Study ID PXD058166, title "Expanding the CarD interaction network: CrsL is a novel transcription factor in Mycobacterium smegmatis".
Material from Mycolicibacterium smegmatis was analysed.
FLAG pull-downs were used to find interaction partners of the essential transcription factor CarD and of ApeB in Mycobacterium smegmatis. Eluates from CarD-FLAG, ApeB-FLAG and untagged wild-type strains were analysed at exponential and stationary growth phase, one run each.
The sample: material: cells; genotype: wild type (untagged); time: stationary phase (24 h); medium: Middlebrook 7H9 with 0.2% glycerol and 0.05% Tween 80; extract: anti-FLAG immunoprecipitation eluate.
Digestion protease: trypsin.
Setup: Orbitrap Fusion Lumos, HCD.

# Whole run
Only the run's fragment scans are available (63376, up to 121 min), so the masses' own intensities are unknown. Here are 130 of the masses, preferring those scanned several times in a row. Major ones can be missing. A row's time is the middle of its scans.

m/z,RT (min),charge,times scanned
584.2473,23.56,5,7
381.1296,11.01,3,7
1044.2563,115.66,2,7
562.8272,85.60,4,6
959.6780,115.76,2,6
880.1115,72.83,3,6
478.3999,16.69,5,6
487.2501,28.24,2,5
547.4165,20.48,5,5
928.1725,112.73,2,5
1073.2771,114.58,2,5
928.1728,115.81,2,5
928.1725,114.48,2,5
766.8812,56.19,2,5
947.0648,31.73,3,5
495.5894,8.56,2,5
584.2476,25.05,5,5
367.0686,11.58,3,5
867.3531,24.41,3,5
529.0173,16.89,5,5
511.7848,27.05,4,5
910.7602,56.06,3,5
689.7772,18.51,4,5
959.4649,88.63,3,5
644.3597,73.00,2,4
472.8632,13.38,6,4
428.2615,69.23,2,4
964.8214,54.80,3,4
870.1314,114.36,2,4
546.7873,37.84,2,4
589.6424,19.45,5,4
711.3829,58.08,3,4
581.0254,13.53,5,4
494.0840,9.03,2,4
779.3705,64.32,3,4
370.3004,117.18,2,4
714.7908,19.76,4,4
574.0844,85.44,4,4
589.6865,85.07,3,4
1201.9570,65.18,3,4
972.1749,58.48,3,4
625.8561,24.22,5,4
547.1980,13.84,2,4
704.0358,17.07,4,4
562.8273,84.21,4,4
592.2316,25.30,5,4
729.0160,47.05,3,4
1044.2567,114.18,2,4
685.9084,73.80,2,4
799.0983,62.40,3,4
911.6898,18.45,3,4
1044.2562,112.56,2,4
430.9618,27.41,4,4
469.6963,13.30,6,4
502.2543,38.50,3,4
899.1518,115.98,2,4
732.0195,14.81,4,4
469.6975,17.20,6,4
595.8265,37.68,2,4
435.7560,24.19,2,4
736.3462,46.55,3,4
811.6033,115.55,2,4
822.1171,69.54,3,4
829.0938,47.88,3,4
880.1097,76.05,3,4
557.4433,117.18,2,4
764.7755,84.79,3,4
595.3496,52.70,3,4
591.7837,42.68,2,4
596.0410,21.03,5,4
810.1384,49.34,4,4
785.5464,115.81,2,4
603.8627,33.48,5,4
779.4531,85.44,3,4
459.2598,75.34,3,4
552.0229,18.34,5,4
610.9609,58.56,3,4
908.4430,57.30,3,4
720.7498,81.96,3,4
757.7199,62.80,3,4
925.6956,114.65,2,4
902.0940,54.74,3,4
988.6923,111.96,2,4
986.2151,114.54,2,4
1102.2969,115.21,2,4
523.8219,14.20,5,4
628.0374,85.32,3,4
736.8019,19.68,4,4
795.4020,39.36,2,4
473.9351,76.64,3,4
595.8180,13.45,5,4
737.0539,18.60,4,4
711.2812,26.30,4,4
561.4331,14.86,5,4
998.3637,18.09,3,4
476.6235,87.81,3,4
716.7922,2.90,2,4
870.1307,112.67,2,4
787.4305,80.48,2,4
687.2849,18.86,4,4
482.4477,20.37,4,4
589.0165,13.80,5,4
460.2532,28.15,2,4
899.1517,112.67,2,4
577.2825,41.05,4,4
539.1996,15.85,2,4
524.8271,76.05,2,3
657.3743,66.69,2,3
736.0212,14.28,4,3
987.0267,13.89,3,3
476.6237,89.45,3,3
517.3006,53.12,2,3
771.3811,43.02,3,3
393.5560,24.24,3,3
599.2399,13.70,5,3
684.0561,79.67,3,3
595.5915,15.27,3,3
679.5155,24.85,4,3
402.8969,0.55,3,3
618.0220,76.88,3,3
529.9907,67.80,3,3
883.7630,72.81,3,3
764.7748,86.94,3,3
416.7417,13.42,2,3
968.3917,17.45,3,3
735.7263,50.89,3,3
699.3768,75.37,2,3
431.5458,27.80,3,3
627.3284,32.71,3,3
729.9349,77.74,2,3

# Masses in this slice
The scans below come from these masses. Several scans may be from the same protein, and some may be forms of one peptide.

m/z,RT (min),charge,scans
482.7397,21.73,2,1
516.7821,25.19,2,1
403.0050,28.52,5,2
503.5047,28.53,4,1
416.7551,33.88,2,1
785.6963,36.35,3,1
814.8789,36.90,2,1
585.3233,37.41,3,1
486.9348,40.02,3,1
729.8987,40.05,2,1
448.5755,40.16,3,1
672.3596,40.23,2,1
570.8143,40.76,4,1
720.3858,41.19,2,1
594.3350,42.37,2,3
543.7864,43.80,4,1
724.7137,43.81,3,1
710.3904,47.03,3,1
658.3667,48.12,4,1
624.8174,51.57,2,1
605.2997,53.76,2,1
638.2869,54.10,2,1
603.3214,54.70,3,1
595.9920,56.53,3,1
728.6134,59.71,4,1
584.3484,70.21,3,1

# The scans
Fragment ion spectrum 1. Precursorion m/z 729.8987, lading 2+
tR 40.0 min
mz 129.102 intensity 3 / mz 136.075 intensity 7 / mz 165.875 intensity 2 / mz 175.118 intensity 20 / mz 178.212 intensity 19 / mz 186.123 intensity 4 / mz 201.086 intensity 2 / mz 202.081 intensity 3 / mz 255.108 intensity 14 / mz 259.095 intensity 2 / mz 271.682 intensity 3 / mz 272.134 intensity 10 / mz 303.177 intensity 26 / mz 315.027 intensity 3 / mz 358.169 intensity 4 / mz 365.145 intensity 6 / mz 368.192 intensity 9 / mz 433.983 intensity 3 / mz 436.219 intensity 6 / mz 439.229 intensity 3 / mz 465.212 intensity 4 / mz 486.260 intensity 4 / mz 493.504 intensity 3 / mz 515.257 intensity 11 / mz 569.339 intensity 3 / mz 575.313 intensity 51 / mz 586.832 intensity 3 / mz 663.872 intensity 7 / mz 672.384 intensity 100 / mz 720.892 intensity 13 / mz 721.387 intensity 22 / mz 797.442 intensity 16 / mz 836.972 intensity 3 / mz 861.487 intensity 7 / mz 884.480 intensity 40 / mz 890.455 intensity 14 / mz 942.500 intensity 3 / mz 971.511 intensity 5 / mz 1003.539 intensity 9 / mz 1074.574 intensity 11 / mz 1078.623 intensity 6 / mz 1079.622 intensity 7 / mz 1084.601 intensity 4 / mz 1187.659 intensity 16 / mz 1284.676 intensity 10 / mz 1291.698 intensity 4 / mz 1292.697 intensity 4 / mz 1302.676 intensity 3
Putative peptide: DRLALTVDSLAER
Match confidence: 99%
Protein: DUF3618 domain-containing protein (MSMEI_4632, I7GCU5)
Peak labels: 175.118 (y1) | 201.086 (internal AE) | 255.108 (b2-NH3) | 272.134 (b2) | 358.169 (y3-NH3) | 368.192 (b3-NH3) | 439.229 (b4-NH3) | 486.260 (b9 2+) | 569.339 (b5) | 575.313 (y5) | 663.872 (y12-NH3 2+) | 672.384 (y12 2+) | 720.892 (p-H2O 2+) | 721.387 (p-NH3 2+) | 884.480 (b8) | 890.455 (y8) | 971.511 (b9) | 1003.539 (y9) | 1074.574 (y10) | 1084.601 (b10) | 1187.659 (y11) | 1284.676 (b12)

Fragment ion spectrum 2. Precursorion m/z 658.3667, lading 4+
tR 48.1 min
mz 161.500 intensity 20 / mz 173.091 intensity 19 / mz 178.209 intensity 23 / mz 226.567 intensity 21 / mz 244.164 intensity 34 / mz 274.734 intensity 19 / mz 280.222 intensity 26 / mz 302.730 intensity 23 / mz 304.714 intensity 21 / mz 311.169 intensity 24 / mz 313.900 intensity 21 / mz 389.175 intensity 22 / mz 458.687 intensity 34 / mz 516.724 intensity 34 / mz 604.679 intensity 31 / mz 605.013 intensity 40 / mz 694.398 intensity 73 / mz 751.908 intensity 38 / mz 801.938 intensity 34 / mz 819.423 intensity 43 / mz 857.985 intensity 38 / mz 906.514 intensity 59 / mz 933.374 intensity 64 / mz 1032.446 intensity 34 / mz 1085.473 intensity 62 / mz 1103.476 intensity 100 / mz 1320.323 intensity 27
Putative peptide: SPTYIGSLPLVDPVAEKTNKYLPK
Match confidence: 60%
Protein: FAD-containing monooxygenase EthA (ethA, A0R665), if the peptide is right
Peak labels: 244.164 (y2) | 604.679 (y16 3+) | 605.013 (y16 3+ isotope) | 694.398 (y12 2+) | 751.908 (y13 2+) | 819.423 (b8) | 857.985 (y15 2+) | 906.514 (y16 2+)

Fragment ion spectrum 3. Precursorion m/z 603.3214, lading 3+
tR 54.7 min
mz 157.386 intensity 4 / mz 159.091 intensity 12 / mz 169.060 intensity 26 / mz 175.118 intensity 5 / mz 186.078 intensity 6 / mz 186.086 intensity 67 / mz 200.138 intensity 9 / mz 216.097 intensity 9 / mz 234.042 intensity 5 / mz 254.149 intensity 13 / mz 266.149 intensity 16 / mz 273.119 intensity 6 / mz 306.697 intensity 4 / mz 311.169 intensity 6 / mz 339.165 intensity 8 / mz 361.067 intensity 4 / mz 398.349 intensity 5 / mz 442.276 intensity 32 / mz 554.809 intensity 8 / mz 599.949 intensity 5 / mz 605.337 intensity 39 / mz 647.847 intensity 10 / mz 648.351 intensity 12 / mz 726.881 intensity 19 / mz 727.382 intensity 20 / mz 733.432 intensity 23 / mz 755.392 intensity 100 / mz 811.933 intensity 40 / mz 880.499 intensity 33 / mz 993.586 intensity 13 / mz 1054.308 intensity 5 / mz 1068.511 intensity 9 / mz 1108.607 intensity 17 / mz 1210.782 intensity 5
Putative peptide: ANIGGTWDLFKYPGIR
Match confidence: 99%
Protein: FAD-containing monooxygenase EthA (ethA, A0R665)
Peak labels: 159.091 (W immonium) | 169.060 (b2-NH3) | 175.118 (y1) | 186.086 (b2) | 216.097 (internal GGT) | 339.165 (b4-NH3) | 442.276 (y4) | 554.809 (y9 2+) | 605.337 (y5) | 647.847 (y10 2+) | 648.351 (y10 2+ isotope) | 726.881 (y12 2+) | 727.382 (y12 2+ isotope) | 733.432 (y6) | 755.392 (y13 2+) | 811.933 (y14 2+) | 880.499 (y7) | 993.586 (y8) | 1108.607 (y9)

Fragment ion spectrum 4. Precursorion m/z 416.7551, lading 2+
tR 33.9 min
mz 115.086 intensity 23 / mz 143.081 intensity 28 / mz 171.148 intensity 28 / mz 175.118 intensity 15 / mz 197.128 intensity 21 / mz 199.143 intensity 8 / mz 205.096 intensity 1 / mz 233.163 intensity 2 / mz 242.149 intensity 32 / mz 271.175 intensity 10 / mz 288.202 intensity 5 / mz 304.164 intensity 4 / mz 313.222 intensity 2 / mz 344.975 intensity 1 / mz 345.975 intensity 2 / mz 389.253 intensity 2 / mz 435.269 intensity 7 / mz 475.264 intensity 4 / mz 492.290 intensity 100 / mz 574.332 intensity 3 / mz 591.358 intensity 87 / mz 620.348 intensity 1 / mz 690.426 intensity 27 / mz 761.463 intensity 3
Putative peptide: AAVVGFIR
Match confidence: 99%
Protein: DUF3618 domain-containing protein (MSMEI_4632, I7GCU5)
Peak labels: 115.086 (a2) | 143.081 (b2) | 171.148 (internal VV-CO) | 175.118 (y1) | 199.143 (internal VV) | 205.096 (internal GF) | 242.149 (b3) | 271.175 (y2-NH3) | 288.202 (y2) | 304.164 (internal VGF) | 435.269 (y3) | 475.264 (y4-NH3) | 492.290 (y4) | 574.332 (y5-NH3) | 591.358 (y5) | 690.426 (y6) | 761.463 (y7)

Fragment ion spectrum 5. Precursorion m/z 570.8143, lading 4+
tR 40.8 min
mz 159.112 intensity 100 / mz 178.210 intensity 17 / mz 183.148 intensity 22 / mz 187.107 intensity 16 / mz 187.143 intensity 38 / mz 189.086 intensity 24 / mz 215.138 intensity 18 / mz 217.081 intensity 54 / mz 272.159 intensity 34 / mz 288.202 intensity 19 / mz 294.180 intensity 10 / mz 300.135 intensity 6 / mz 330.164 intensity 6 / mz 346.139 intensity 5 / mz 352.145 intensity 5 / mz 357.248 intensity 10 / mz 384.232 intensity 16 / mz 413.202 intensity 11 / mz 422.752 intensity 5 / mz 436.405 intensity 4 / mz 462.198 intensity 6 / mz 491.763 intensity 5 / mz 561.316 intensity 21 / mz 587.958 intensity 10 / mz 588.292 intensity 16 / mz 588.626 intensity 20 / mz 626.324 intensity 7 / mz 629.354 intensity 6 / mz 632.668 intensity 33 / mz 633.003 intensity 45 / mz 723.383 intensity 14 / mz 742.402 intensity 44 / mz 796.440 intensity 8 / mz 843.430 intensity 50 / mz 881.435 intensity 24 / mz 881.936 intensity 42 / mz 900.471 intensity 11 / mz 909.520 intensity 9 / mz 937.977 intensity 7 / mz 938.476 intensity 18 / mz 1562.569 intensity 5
Putative peptide: TIGIPLSDPEGYKLTVNHAVR
Match confidence: 90%
Protein: ErfK/YbiS/YcfS/YnhG family protein (MSMEI_3449, I7G323)
Peak labels: 187.143 (a2) | 215.138 (b2) | 272.159 (b3) | 413.202 (internal PLSD) | 629.354 (y11 2+) | 632.668 (y17 3+) | 633.003 (y17 3+ isotope) | 742.402 (y13 2+) | 796.440 (y7) | 843.430 (y15 2+) | 909.520 (y8)

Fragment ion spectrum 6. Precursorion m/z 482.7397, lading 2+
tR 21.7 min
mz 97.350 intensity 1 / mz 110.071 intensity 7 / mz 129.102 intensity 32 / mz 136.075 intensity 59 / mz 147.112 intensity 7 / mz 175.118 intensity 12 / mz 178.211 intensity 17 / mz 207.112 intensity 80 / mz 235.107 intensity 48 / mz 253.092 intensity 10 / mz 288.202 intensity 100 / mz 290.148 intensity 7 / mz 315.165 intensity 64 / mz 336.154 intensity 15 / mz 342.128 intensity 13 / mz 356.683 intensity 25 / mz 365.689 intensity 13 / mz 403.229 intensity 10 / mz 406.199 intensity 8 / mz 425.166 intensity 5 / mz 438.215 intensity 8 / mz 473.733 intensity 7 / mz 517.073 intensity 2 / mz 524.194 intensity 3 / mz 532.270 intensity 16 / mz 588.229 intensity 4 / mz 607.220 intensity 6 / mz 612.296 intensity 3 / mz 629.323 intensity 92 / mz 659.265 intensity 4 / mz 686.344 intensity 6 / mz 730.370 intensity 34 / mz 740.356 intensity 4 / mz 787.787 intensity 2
Putative peptide: AYTPEDIR
Match confidence: 99%
Protein: Uncharacterized protein (MSMEG_5212, A0R2S0)
Peak labels: 136.075 (Y immonium) | 175.118 (y1) | 207.112 (a2) | 235.107 (b2) | 288.202 (y2) | 315.165 (y5 2+) | 336.154 (b3) | 342.128 (internal PED) | 356.683 (y6-H2O 2+) | 365.689 (y6 2+) | 403.229 (y3) | 438.215 (y7-H2O 2+) | 473.733 (p-H2O 2+) | 532.270 (y4) | 612.296 (y5-NH3) | 629.323 (y5) | 659.265 (b6-H2O) | 730.370 (y6)

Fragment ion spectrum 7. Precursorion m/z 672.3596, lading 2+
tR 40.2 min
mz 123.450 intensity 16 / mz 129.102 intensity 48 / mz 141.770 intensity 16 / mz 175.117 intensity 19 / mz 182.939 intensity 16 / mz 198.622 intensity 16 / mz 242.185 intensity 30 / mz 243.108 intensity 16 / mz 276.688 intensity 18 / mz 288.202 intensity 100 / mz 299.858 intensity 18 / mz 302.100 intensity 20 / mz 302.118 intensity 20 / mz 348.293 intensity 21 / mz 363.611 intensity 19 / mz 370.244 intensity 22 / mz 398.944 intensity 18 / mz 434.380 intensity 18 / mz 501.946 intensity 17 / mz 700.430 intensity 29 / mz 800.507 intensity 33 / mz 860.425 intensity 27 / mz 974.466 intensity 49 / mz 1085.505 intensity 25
Putative peptide: LKQNYFFDLR
Match confidence: 99%
Protein: FAD-containing monooxygenase EthA (ethA, A0R665)
Peak labels: 175.117 (y1) | 242.185 (b2) | 243.108 (internal QN) | 288.202 (y2) | 370.244 (b3) | 860.425 (y6) | 974.466 (y7) | 1085.505 (y8-NH3)

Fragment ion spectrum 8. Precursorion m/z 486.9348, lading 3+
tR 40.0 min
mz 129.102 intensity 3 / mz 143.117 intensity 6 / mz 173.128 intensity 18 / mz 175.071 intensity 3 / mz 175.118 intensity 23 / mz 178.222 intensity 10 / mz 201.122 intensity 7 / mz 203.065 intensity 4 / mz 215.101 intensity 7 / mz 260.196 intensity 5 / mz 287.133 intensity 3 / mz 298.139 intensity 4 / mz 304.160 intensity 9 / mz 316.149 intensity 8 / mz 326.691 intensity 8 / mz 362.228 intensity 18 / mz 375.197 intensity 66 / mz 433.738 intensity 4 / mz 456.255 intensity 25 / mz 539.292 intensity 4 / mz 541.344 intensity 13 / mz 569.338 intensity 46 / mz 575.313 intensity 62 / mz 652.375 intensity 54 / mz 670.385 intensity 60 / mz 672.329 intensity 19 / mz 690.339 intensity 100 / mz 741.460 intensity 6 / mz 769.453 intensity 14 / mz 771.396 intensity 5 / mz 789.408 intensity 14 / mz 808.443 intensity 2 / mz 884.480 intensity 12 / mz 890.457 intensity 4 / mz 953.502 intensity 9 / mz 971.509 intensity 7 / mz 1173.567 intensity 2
Same neutral mass as scan 1, in a different charge state and at about the same time. The peaks in common include that scan's b5, b8, b9, y1, y5 and y8.
Putative peptide: DRLALTVDSLAER
Match confidence: 99%
Protein: DUF3618 domain-containing protein (MSMEI_4632, I7GCU5)
Peak labels: 173.128 (internal TV-CO) | 175.071 (internal DS-CO) | 175.118 (y1) | 201.122 (internal TV) | 203.065 (internal DS) | 215.101 (internal VD) | 287.133 (y2-NH3) | 298.139 (internal TVD-H2O) | 304.160 (y2) | 316.149 (internal TVD) | 326.691 (b6-H2O 2+) | 375.197 (y3) | 433.738 (b8-H2O 2+) | 456.255 (b4) | 541.344 (a5) | 569.338 (b5) | 575.313 (y5) | 652.375 (b6-H2O) | 670.385 (b6) | 672.329 (y6-H2O) | 690.339 (y6) | 741.460 (a7) | 769.453 (b7) | 771.396 (y7-H2O) | 789.408 (y7) | 884.480 (b8) | 890.457 (y8) | 953.502 (b9-H2O) | 971.509 (b9)

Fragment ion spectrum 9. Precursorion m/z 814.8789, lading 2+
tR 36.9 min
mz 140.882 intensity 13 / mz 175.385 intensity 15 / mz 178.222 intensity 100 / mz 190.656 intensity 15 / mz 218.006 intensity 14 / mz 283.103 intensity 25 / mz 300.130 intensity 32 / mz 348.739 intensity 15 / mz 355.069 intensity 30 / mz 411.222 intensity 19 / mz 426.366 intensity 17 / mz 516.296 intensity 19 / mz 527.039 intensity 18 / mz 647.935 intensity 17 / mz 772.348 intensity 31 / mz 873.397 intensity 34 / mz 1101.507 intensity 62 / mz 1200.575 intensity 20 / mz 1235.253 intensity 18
Putative peptide: NGQEVDLTETMTYK
Match confidence: 90%
Protein: FAD-containing monooxygenase EthA (ethA, A0R665)
Peak labels: 283.103 (b3-NH3) | 300.130 (b3) | 411.222 (y3) | 772.348 (y6) | 873.397 (y7) | 1101.507 (y9) | 1200.575 (y10)

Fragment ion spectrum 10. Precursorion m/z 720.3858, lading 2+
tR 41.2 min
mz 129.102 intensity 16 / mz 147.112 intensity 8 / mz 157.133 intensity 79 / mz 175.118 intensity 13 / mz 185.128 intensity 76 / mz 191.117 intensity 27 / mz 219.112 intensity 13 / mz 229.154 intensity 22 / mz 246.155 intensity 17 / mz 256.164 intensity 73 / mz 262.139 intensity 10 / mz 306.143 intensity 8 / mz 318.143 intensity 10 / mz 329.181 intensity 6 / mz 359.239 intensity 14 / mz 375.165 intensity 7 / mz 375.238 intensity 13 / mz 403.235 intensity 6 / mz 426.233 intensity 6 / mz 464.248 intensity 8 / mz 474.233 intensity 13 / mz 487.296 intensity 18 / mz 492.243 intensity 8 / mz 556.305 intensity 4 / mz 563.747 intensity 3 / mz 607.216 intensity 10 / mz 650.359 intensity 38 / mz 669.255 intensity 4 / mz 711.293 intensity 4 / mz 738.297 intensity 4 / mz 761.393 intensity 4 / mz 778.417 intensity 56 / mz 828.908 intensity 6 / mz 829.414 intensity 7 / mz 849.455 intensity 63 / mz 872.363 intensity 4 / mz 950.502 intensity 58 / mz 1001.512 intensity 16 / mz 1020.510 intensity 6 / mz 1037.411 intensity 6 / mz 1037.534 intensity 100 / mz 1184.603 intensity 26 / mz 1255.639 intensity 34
Putative peptide: AIAFSTAQYQLAR
Match confidence: 99%
Protein: FAD-containing monooxygenase EthA (ethA, A0R665)
Peak labels: 157.133 (a2) | 175.118 (y1) | 185.128 (b2) | 191.117 (internal AF-CO) | 219.112 (internal AF) | 246.155 (y2) | 256.164 (b3) | 306.143 (internal AFS) | 359.239 (y3) | 375.238 (a4) | 403.235 (b4) | 487.296 (y4) | 650.359 (y5) | 761.393 (y6-NH3) | 778.417 (y6) | 849.455 (y7) | 950.502 (y8) | 1020.510 (y9-NH3) | 1037.534 (y9) | 1184.603 (y10) | 1255.639 (y11)

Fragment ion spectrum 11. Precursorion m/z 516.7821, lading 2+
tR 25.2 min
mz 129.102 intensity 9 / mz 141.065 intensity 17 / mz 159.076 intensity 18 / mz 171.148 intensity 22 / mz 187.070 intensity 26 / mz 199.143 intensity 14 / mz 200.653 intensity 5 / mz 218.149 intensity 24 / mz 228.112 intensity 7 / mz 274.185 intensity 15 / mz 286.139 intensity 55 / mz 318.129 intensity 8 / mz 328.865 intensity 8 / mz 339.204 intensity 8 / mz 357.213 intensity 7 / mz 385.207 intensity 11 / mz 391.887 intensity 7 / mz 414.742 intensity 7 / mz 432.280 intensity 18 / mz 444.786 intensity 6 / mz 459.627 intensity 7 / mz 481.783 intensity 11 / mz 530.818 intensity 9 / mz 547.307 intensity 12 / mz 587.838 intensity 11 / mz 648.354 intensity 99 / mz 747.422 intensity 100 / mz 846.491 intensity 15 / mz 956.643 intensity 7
Putative peptide: ADVVTDTIAK
Match confidence: 99%
Protein: FAD-containing monooxygenase EthA (ethA, A0R665)
Peak labels: 129.102 (y1-H2O) | 159.076 (a2) | 171.148 (internal VV-CO) | 187.070 (b2) | 199.143 (internal VV) | 218.149 (y2) | 286.139 (b3) | 318.129 (internal TDT) | 357.213 (a4) | 385.207 (b4) | 414.742 (y8-H2O 2+) | 432.280 (y4) | 547.307 (y5) | 648.354 (y6) | 747.422 (y7) | 846.491 (y8)

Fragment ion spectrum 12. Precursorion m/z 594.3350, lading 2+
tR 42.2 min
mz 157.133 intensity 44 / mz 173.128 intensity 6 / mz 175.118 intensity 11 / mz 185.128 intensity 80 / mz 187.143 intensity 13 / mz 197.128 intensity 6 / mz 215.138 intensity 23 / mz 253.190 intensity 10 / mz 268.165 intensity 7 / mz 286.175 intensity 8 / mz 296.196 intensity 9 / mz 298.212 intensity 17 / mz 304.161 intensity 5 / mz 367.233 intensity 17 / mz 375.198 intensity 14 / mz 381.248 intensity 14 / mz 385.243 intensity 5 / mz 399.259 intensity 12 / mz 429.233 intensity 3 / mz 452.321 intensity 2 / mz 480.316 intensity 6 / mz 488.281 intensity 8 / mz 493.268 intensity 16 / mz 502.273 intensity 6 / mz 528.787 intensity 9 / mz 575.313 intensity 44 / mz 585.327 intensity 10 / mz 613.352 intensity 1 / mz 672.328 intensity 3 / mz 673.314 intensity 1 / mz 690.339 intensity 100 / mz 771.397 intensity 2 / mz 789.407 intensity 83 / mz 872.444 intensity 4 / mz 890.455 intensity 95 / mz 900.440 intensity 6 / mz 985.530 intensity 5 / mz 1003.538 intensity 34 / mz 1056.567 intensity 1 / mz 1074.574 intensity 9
Against scan 8, the neutral mass is about 271.13 Da lighter. Recurring here: that scan's y1, y2, y3, y5, y6, y7 and y8. Shifted by that mass: that scan's b4 to 185.128 (b2 here), b5 to 298.212 (b3 here), b6 to 399.259 (b4 here), b8 to 613.352 (b6 here).
Putative peptide: LALTVDSLAER
Match confidence: 99%
Protein: DUF3618 domain-containing protein (MSMEI_4632, I7GCU5)
Peak labels: 157.133 (a2) | 175.118 (y1) | 185.128 (b2) | 187.143 (internal LT-CO) | 197.128 (internal LT-H2O) | 215.138 (internal LT) | 268.165 (internal ALT-H2O) | 286.175 (internal ALT) | 298.212 (b3) | 304.161 (y2) | 375.198 (y3) | 381.248 (b4-H2O) | 385.243 (internal ALTV) | 399.259 (b4) | 429.233 (internal LTVD) | 480.316 (b5-H2O) | 488.281 (y4) | 493.268 (y9-H2O 2+) | 502.273 (y9 2+) | 528.787 (y10-H2O 2+) | 575.313 (y5) | 585.327 (p-H2O 2+) | 613.352 (b6) | 672.328 (y6-H2O) | 673.314 (y6-NH3) | 690.339 (y6) | 771.397 (y7-H2O) | 789.407 (y7) | 872.444 (y8-H2O) | 890.455 (y8) | 985.530 (y9-H2O) | 1003.538 (y9) | 1056.567 (y10-H2O) | 1074.574 (y10)

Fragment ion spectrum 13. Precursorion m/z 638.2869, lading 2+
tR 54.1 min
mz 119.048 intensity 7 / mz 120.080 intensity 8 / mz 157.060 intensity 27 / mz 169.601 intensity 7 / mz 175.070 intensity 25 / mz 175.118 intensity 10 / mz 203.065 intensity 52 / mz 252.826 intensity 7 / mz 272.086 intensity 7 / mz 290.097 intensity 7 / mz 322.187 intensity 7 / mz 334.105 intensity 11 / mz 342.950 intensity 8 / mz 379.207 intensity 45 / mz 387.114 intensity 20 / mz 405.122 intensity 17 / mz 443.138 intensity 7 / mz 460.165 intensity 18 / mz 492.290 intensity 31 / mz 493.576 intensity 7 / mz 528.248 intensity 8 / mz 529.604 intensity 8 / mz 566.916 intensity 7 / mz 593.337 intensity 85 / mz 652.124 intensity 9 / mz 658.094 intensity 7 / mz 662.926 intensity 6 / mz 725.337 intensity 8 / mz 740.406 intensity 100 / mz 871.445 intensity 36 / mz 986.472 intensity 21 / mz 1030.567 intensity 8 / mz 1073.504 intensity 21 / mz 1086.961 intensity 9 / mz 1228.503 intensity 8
Putative peptide: SDSDMFTLGFR
Match confidence: 99%
Protein: FAD-containing monooxygenase EthA (ethA, A0R665)
Peak labels: 120.080 (F immonium) | 175.070 (a2) | 175.118 (y1) | 203.065 (b2) | 272.086 (b3-H2O) | 290.097 (b3) | 322.187 (y2) | 334.105 (internal SDM) | 379.207 (y3) | 387.114 (b4-H2O) | 405.122 (b4) | 492.290 (y4) | 528.248 (y9-H2O 2+) | 593.337 (y5) | 740.406 (y6) | 871.445 (y7) | 986.472 (y8) | 1073.504 (y9)

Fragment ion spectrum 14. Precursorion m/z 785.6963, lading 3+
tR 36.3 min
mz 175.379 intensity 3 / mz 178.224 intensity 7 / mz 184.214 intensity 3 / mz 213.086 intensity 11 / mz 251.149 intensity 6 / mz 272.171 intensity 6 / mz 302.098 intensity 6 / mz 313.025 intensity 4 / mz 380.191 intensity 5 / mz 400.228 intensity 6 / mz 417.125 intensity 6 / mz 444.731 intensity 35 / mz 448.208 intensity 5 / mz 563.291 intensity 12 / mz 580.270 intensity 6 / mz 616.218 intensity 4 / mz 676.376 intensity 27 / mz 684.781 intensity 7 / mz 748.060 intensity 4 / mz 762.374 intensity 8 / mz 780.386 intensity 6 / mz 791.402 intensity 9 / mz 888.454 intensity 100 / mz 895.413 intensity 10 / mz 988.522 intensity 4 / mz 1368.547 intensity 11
Putative peptide: IHEAETVDADDDGVPDIYQPR
Match confidence: 99%
Protein: Na(+)/H(+) antiporter NhaA (nhaA, A0QW18)
Peak labels: 213.086 (internal PD) | 251.149 (b2) | 272.171 (y2) | 302.098 (internal DAD) | 380.191 (b3) | 400.228 (y3) | 417.125 (internal DADD) | 444.731 (y7 2+) | 448.208 (b8 2+) | 563.291 (y4) | 580.270 (b5) | 676.376 (y5) | 684.781 (b13 2+) | 762.374 (b7-H2O) | 780.386 (b7) | 791.402 (y6) | 888.454 (y7) | 895.413 (b8) | 1368.547 (b13)

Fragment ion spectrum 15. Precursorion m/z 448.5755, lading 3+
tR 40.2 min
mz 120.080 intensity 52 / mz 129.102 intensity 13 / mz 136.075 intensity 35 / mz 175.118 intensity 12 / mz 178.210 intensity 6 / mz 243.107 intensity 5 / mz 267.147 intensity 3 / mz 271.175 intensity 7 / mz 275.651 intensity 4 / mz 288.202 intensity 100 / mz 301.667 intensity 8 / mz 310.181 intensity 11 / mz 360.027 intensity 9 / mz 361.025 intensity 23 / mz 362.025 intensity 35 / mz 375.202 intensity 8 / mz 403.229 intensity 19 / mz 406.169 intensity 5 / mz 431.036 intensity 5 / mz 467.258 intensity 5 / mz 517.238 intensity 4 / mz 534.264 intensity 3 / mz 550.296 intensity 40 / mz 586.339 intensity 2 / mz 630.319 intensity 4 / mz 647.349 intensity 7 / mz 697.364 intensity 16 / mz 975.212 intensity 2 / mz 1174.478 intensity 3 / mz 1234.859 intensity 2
Putative peptide: LKQNYFFDLR
Match confidence: 99%
Protein: FAD-containing monooxygenase EthA (ethA, A0R665)
Peak labels: 120.080 (F immonium) | 136.075 (Y immonium) | 175.118 (y1) | 243.107 (internal QN) | 271.175 (y2-NH3) | 275.651 (y4 2+) | 288.202 (y2) | 403.229 (y3) | 406.169 (internal QNY) | 467.258 (b4-NH3) | 534.264 (internal KQNY) | 550.296 (y4) | 630.319 (b5-NH3) | 647.349 (b5) | 697.364 (y5)

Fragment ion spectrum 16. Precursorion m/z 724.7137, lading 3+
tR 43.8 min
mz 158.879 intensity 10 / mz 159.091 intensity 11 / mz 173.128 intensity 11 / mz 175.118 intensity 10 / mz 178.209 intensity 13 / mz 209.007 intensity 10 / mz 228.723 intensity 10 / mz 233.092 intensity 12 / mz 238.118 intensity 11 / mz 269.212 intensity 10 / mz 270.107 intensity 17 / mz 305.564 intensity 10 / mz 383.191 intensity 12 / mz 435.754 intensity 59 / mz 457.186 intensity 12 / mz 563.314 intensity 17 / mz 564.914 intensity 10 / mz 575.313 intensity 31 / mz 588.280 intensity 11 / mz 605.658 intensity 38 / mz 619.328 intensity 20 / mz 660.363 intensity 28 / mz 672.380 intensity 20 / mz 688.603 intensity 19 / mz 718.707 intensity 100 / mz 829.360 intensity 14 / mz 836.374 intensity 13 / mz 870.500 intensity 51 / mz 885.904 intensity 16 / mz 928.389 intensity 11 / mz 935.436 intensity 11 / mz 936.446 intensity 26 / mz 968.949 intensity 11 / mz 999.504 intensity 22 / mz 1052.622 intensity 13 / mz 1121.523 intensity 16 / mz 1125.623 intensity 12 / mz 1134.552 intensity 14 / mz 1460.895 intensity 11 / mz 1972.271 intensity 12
Against scan 1, the neutral mass is about 713.34 Da heavier. Recurring here: scan 1's y1, y5 and y12 2+.
Putative peptide: EIDEARDRLALTVDSLAER
Match confidence: 60%
Protein: DUF3618 domain-containing protein (MSMEI_4632, I7GCU5), if the peptide is right
Peak labels: 175.118 (y1) | 575.313 (y5) | 605.658 (y16 3+) | 672.380 (y12 2+) | 718.707 (p-H2O 3+) | 829.360 (b7) | 999.504 (b18 2+)
Apparently also in the isolation window: LPGDPTVYPGHWYSAEPSAPLEEVKR, 4+, precursor 724.61. Ions: 383.191 (b4) | 660.363 (y5) | 870.500 (y7) | 1125.623 (y10) | 1134.552 (b11)

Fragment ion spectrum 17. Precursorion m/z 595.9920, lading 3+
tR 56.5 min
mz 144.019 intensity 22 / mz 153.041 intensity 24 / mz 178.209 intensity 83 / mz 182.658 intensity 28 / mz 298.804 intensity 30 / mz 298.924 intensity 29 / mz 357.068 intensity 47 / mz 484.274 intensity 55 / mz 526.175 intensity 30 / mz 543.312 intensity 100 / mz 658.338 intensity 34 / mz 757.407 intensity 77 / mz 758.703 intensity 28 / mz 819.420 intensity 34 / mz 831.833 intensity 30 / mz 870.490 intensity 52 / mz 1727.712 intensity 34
Putative peptide: SPTYIGSLPLVDPVAEK
Match confidence: 90%
Protein: FAD-containing monooxygenase EthA (ethA, A0R665)
Peak labels: 484.274 (y9 2+) | 543.312 (y5) | 658.338 (y6) | 757.407 (y7) | 819.420 (b8) | 870.490 (y8)

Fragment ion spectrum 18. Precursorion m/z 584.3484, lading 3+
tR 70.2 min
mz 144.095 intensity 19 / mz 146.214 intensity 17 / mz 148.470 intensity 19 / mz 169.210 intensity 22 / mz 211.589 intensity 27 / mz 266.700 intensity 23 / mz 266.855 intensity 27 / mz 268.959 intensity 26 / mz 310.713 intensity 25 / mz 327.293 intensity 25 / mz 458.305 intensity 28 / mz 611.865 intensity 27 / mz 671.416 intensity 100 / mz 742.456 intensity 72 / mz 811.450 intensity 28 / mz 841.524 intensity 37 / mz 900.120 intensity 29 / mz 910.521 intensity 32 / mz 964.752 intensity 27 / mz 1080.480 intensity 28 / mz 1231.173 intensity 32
Putative peptide: WVGLAGVAGVVAGGVLVAR
Match confidence: 90%
Protein: Uncharacterized protein (MSMEG_5212, A0R2S0)
Peak labels: 458.305 (y4) | 671.416 (y7) | 742.456 (y8) | 811.450 (b9) | 841.524 (y9) | 910.521 (b10)

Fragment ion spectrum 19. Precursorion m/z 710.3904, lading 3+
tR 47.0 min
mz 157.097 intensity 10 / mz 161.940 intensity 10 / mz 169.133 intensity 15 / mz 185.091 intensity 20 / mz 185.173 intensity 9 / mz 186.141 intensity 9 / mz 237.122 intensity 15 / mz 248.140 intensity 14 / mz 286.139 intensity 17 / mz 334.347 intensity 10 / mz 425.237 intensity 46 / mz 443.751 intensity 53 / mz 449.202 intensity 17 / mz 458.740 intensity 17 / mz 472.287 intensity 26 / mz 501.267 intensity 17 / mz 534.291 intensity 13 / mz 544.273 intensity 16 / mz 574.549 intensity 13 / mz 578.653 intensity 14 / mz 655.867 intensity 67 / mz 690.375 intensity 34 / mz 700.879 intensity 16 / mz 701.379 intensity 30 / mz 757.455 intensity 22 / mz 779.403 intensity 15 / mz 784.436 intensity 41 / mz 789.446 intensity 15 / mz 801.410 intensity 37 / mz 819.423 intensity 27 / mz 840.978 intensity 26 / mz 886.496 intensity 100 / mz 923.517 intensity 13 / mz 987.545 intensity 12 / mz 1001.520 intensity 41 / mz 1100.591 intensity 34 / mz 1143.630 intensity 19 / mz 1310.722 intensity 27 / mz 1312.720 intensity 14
Compared with scan 17, this peptide measures about 343.20 Da heavier. Shared peaks include scan 17's b8. Moved by the same mass, divided by the ion's charge: scan 17's y5 to 886.496 (y8 here), y6 to 1001.520 (y9 here), y7 to 1100.591 (y10 here), y9 2+ to 655.867 (y12 2+ here).
Putative peptide: SPTYIGSLPLVDPVAEKTNK
Match confidence: 99%
Protein: FAD-containing monooxygenase EthA (ethA, A0R665)
Peak labels: 157.097 (a2) | 185.091 (b2) | 286.139 (b3) | 425.237 (internal PLVD) | 443.751 (y8 2+) | 449.202 (b4) | 472.287 (y4-H2O) | 501.267 (y9 2+) | 544.273 (b5-H2O) | 655.867 (y12 2+) | 690.375 (y6) | 784.436 (y15 2+) | 789.446 (y7) | 801.410 (b8-H2O) | 819.423 (b8) | 840.978 (y16 2+) | 886.496 (y8) | 1001.520 (y9) | 1100.591 (y10) | 1310.722 (y12)

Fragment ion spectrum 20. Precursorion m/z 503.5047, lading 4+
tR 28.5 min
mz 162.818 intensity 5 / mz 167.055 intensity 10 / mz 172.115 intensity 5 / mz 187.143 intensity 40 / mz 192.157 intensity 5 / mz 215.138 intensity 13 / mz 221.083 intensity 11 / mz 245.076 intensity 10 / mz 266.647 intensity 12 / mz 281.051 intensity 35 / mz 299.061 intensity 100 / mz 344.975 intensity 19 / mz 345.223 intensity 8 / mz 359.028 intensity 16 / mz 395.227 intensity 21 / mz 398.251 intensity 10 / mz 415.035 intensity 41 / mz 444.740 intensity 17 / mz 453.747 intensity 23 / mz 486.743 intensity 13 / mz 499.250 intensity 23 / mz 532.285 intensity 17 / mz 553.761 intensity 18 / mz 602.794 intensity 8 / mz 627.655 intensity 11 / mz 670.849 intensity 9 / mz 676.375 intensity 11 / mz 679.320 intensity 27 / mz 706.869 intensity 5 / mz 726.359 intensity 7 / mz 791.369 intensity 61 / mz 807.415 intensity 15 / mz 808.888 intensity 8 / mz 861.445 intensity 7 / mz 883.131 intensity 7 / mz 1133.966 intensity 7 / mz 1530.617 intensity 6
Putative peptide: MIRYDKVDEESLHFTK
Match confidence: 90%
Protein: FAD-containing monooxygenase EthA (ethA, A0R665)
Peak labels: 266.647 (y4 2+) | 395.227 (y3) | 444.740 (b7-H2O 2+) | 453.747 (b7 2+) | 486.743 (y8-H2O 2+) | 499.250 (p-NH3 4+) | 532.285 (y4) | 602.794 (y10 2+) | 679.320 (b5) | 807.415 (b6) | 808.888 (b13 2+) | 861.445 (y7)

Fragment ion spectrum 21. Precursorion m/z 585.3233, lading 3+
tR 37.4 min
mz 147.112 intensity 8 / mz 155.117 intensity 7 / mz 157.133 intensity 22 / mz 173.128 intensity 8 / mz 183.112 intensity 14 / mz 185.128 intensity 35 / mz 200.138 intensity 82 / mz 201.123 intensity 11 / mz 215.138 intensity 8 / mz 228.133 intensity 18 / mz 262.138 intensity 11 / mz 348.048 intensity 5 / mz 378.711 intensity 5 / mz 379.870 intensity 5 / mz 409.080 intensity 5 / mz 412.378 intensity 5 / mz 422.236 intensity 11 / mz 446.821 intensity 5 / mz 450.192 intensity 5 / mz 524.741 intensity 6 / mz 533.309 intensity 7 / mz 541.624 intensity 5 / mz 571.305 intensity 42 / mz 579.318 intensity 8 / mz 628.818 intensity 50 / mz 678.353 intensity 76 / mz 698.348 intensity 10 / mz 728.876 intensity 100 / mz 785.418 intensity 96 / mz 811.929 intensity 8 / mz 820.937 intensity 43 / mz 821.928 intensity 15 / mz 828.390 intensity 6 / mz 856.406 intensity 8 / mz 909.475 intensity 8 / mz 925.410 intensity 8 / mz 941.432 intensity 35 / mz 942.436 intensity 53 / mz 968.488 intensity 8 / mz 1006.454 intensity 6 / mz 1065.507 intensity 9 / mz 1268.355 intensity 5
Putative peptide: LALTVDSLAERANPQR
Match confidence: 90%
Protein: DUF3618 domain-containing protein (MSMEI_4632, I7GCU5)
Peak labels: 157.133 (a2) | 173.128 (internal TV-CO) | 183.112 (internal TV-H2O) | 185.128 (b2) | 201.123 (internal TV) | 215.138 (internal LT) | 571.305 (y10 2+) | 579.318 (p-H2O 3+) | 628.818 (y11 2+) | 678.353 (y12 2+) | 728.876 (y13 2+) | 785.418 (y14 2+) | 811.929 (y15-H2O 2+) | 820.937 (y15 2+)

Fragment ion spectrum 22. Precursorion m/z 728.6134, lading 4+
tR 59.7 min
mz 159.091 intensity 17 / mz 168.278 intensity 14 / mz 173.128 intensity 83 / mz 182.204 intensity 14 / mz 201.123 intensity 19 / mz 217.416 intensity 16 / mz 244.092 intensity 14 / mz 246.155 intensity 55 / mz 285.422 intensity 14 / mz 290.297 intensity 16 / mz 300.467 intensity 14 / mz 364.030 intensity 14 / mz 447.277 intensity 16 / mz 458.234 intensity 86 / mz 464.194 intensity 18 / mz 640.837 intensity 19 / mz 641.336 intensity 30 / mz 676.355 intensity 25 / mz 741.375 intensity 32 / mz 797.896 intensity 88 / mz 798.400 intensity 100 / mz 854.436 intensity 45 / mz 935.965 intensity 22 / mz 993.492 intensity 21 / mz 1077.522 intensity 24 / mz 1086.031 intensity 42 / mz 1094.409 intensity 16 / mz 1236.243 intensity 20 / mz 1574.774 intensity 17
Putative peptide: SIADGPSIWNYINEAAQENGIDKHIR
Match confidence: 90%
Protein: FAD-containing monooxygenase EthA (ethA, A0R665)
Peak labels: 159.091 (W immonium) | 173.128 (a2) | 201.123 (b2) | 244.092 (internal NE) | 464.194 (internal WNY) | 640.837 (y11 2+) | 641.336 (y11 2+ isotope) | 676.355 (y12 2+) | 741.375 (b8) | 797.896 (y14 2+) | 798.400 (y14 2+ isotope) | 854.436 (y15 2+) | 935.965 (y16 2+) | 1077.522 (y18-NH3 2+) | 1086.031 (y18 2+)

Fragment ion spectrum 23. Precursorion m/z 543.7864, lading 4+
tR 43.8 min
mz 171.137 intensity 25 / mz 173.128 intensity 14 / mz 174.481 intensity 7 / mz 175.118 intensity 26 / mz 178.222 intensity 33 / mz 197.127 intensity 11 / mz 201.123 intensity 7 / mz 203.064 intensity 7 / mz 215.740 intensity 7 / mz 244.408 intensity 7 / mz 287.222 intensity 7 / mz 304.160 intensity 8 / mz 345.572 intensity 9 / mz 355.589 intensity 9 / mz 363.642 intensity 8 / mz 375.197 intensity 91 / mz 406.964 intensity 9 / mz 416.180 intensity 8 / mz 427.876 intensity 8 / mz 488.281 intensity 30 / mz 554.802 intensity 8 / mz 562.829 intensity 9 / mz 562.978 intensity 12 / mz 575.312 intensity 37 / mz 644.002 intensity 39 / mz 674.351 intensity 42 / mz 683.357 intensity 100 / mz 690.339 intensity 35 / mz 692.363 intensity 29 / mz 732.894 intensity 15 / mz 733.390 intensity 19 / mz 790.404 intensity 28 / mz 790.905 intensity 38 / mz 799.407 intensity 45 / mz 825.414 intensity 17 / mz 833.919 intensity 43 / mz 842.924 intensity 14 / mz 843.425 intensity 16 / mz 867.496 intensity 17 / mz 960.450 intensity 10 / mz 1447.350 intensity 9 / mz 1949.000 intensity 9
Compared with scan 1, the neutral mass is about 713.33 Da heavier. Shared peaks include that scan's y1 and y5. Shifted by that mass, divided by the ion's charge: that scan's b9 2+ to 842.924 (b15 2+ here).
Putative peptide: EIDEARDRLALTVDSLAER
Match confidence: 90%
Protein: DUF3618 domain-containing protein (MSMEI_4632, I7GCU5)
Peak labels: 173.128 (internal TV-CO) | 175.118 (y1) | 201.123 (internal TV) | 203.064 (internal DS) | 304.160 (y2) | 375.197 (y3) | 488.281 (y4) | 575.312 (y5) | 644.002 (y17 3+) | 683.357 (b12-H2O 2+) | 690.339 (y6) | 692.363 (b12 2+) | 732.894 (b13-H2O 2+) | 733.390 (b13-NH3 2+) | 790.404 (b14-H2O 2+) | 790.905 (b14-H2O 2+ isotope) | 799.407 (b14 2+) | 833.919 (b15-H2O 2+) | 842.924 (b15 2+) | 843.425 (b15 2+ isotope)

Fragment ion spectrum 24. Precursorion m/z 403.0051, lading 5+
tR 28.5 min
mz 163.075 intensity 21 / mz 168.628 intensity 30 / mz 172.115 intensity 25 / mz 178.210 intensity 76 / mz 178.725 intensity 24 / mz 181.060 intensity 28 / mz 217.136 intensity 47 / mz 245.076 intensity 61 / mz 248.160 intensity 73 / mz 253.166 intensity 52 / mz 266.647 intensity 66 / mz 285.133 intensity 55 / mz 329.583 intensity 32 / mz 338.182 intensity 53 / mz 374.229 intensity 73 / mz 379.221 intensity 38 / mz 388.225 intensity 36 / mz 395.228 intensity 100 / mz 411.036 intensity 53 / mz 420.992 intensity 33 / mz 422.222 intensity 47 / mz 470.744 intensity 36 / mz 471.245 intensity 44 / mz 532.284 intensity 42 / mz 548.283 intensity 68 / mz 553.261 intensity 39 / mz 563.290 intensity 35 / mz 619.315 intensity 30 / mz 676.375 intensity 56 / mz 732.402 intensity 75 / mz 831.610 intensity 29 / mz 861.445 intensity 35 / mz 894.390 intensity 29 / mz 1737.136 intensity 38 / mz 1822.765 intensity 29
Same neutral mass as scan 20, in a different charge state and at about the same time. Recurring here: that scan's y3, y4, y4 2+ and y7.
Putative peptide: MIRYDKVDEESLHFTK
Match confidence: 90%
Protein: FAD-containing monooxygenase EthA (ethA, A0R665)
Peak labels: 217.136 (a2) | 248.160 (y2) | 266.647 (y4 2+) | 338.182 (internal SLH) | 395.228 (y3) | 422.222 (y7-H2O 2+) | 532.284 (y4) | 548.283 (internal IRYD) | 553.261 (y9 2+) | 563.290 (internal RYDK) | 732.402 (y6) | 861.445 (y7)

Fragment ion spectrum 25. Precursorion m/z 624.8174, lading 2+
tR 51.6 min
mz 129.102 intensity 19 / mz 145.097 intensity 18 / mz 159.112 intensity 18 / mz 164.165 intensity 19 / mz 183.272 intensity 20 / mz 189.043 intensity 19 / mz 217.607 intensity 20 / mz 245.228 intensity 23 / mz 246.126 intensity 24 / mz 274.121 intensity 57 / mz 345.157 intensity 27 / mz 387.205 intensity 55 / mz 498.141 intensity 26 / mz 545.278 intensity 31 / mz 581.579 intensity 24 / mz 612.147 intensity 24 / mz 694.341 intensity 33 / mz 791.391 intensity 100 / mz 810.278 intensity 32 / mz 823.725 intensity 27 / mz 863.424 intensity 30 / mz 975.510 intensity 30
Putative peptide: LC[Carbamidomethyl]LAPN[Deamidated]GDLFK
Match confidence: 75%
Protein: FAD-containing monooxygenase EthA (ethA, A0R665), if the peptide is right
Peak labels: 129.102 (y1-H2O) | 246.126 (a2) | 274.121 (b2) | 345.157 (internal C[Carbamidomethyl]LA) | 387.205 (b3) | 694.341 (y6) | 791.391 (y7) | 975.510 (y9)

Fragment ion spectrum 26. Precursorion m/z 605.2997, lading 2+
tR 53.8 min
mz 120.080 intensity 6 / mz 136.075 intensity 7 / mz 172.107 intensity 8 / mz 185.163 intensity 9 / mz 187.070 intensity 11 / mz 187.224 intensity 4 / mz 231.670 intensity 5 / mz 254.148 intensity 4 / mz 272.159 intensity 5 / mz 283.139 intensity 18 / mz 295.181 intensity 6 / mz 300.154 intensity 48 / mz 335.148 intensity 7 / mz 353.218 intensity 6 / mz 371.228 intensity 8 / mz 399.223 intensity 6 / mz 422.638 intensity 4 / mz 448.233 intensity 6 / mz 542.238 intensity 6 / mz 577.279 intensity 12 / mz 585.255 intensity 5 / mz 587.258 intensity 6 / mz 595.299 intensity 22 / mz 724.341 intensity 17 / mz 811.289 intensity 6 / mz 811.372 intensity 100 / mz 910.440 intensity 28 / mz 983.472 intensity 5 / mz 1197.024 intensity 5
Putative peptide: ADLVSEFIC[Carbamidomethyl]R
Match confidence: 99%
Protein: FAD-containing monooxygenase EthA (ethA, A0R665)
Peak labels: 120.080 (F immonium) | 187.070 (b2) | 272.159 (a3) | 300.154 (b3) | 335.148 (y2) | 371.228 (a4) | 399.223 (b4) | 448.233 (y3) | 595.299 (y4) | 724.341 (y5) | 811.372 (y6) | 910.440 (y7)

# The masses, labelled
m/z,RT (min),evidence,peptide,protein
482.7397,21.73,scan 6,AYTPEDIR,Uncharacterized protein (A0R2S0)
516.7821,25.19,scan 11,ADVVTDTIAK,ethA
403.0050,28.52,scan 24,MIRYDKVDEESLHFTK,ethA
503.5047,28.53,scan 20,MIRYDKVDEESLHFTK,ethA
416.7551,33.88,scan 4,AAVVGFIR,DUF3618 domain-containing protein (I7GCU5)
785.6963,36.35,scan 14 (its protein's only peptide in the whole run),IHEAETVDADDDGVPDIYQPR,nhaA (rests on one peptide)
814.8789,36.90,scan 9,NGQEVDLTETMTYK,ethA
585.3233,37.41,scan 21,LALTVDSLAERANPQR,DUF3618 domain-containing protein (I7GCU5)
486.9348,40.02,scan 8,DRLALTVDSLAER,DUF3618 domain-containing protein (I7GCU5)
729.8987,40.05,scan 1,DRLALTVDSLAER,DUF3618 domain-containing protein (I7GCU5)
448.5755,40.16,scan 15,LKQNYFFDLR,ethA
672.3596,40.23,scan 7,LKQNYFFDLR,ethA
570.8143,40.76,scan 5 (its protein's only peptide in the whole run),TIGIPLSDPEGYKLTVNHAVR,ErfK/YbiS/YcfS/YnhG family protein (I7G323) (rests on one peptide)
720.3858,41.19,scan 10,AIAFSTAQYQLAR,ethA
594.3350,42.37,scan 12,LALTVDSLAER,DUF3618 domain-containing protein (I7GCU5)
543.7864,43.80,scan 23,EIDEARDRLALTVDSLAER,DUF3618 domain-containing protein (I7GCU5)
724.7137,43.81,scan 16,EIDEARDRLALTVDSLAER (uncertain),"DUF3618 domain-containing protein (I7GCU5), if the peptide is right"
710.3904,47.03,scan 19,SPTYIGSLPLVDPVAEKTNK,ethA
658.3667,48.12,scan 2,SPTYIGSLPLVDPVAEKTNKYLPK (uncertain),"ethA, if the peptide is right"
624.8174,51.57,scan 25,LC[Carbamidomethyl]LAPN[Deamidated]GDLFK (uncertain),"ethA, if the peptide is right"
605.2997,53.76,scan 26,ADLVSEFIC[Carbamidomethyl]R,ethA
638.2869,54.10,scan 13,SDSDMFTLGFR,ethA
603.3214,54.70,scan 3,ANIGGTWDLFKYPGIR,ethA
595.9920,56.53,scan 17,SPTYIGSLPLVDPVAEK,ethA
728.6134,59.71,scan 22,SIADGPSIWNYINEAAQENGIDKHIR,ethA
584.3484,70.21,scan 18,WVGLAGVAGVVAGGVLVAR,Uncharacterized protein (A0R2S0)

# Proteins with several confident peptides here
- Scans 1, 4, 8, 12, 21 and 23: 5 peptides of DUF3618 domain-containing protein (MSMEI_4632, I7GCU5). These scans cover residues 27-50 and 57-64 of its 90 residues. Scan 16 may belong here too.
- Scans 3, 7, 9, 10, 11, 13, 15, 17, 19, 20, 22, 24 and 26: 11 peptides of FAD-containing monooxygenase EthA (ethA, A0R665). These scans cover residues 39-65, 74-99, 208-227, 242-254, 310-319, 357-370, 395-404 and 457-482 of its 492 residues. Scans 2 and 25 may belong here too.
- Scans 6 and 18: 2 peptides of Uncharacterized protein (MSMEG_5212, A0R2S0). These scans cover residues 7-25 and 32-39 of its 55 residues.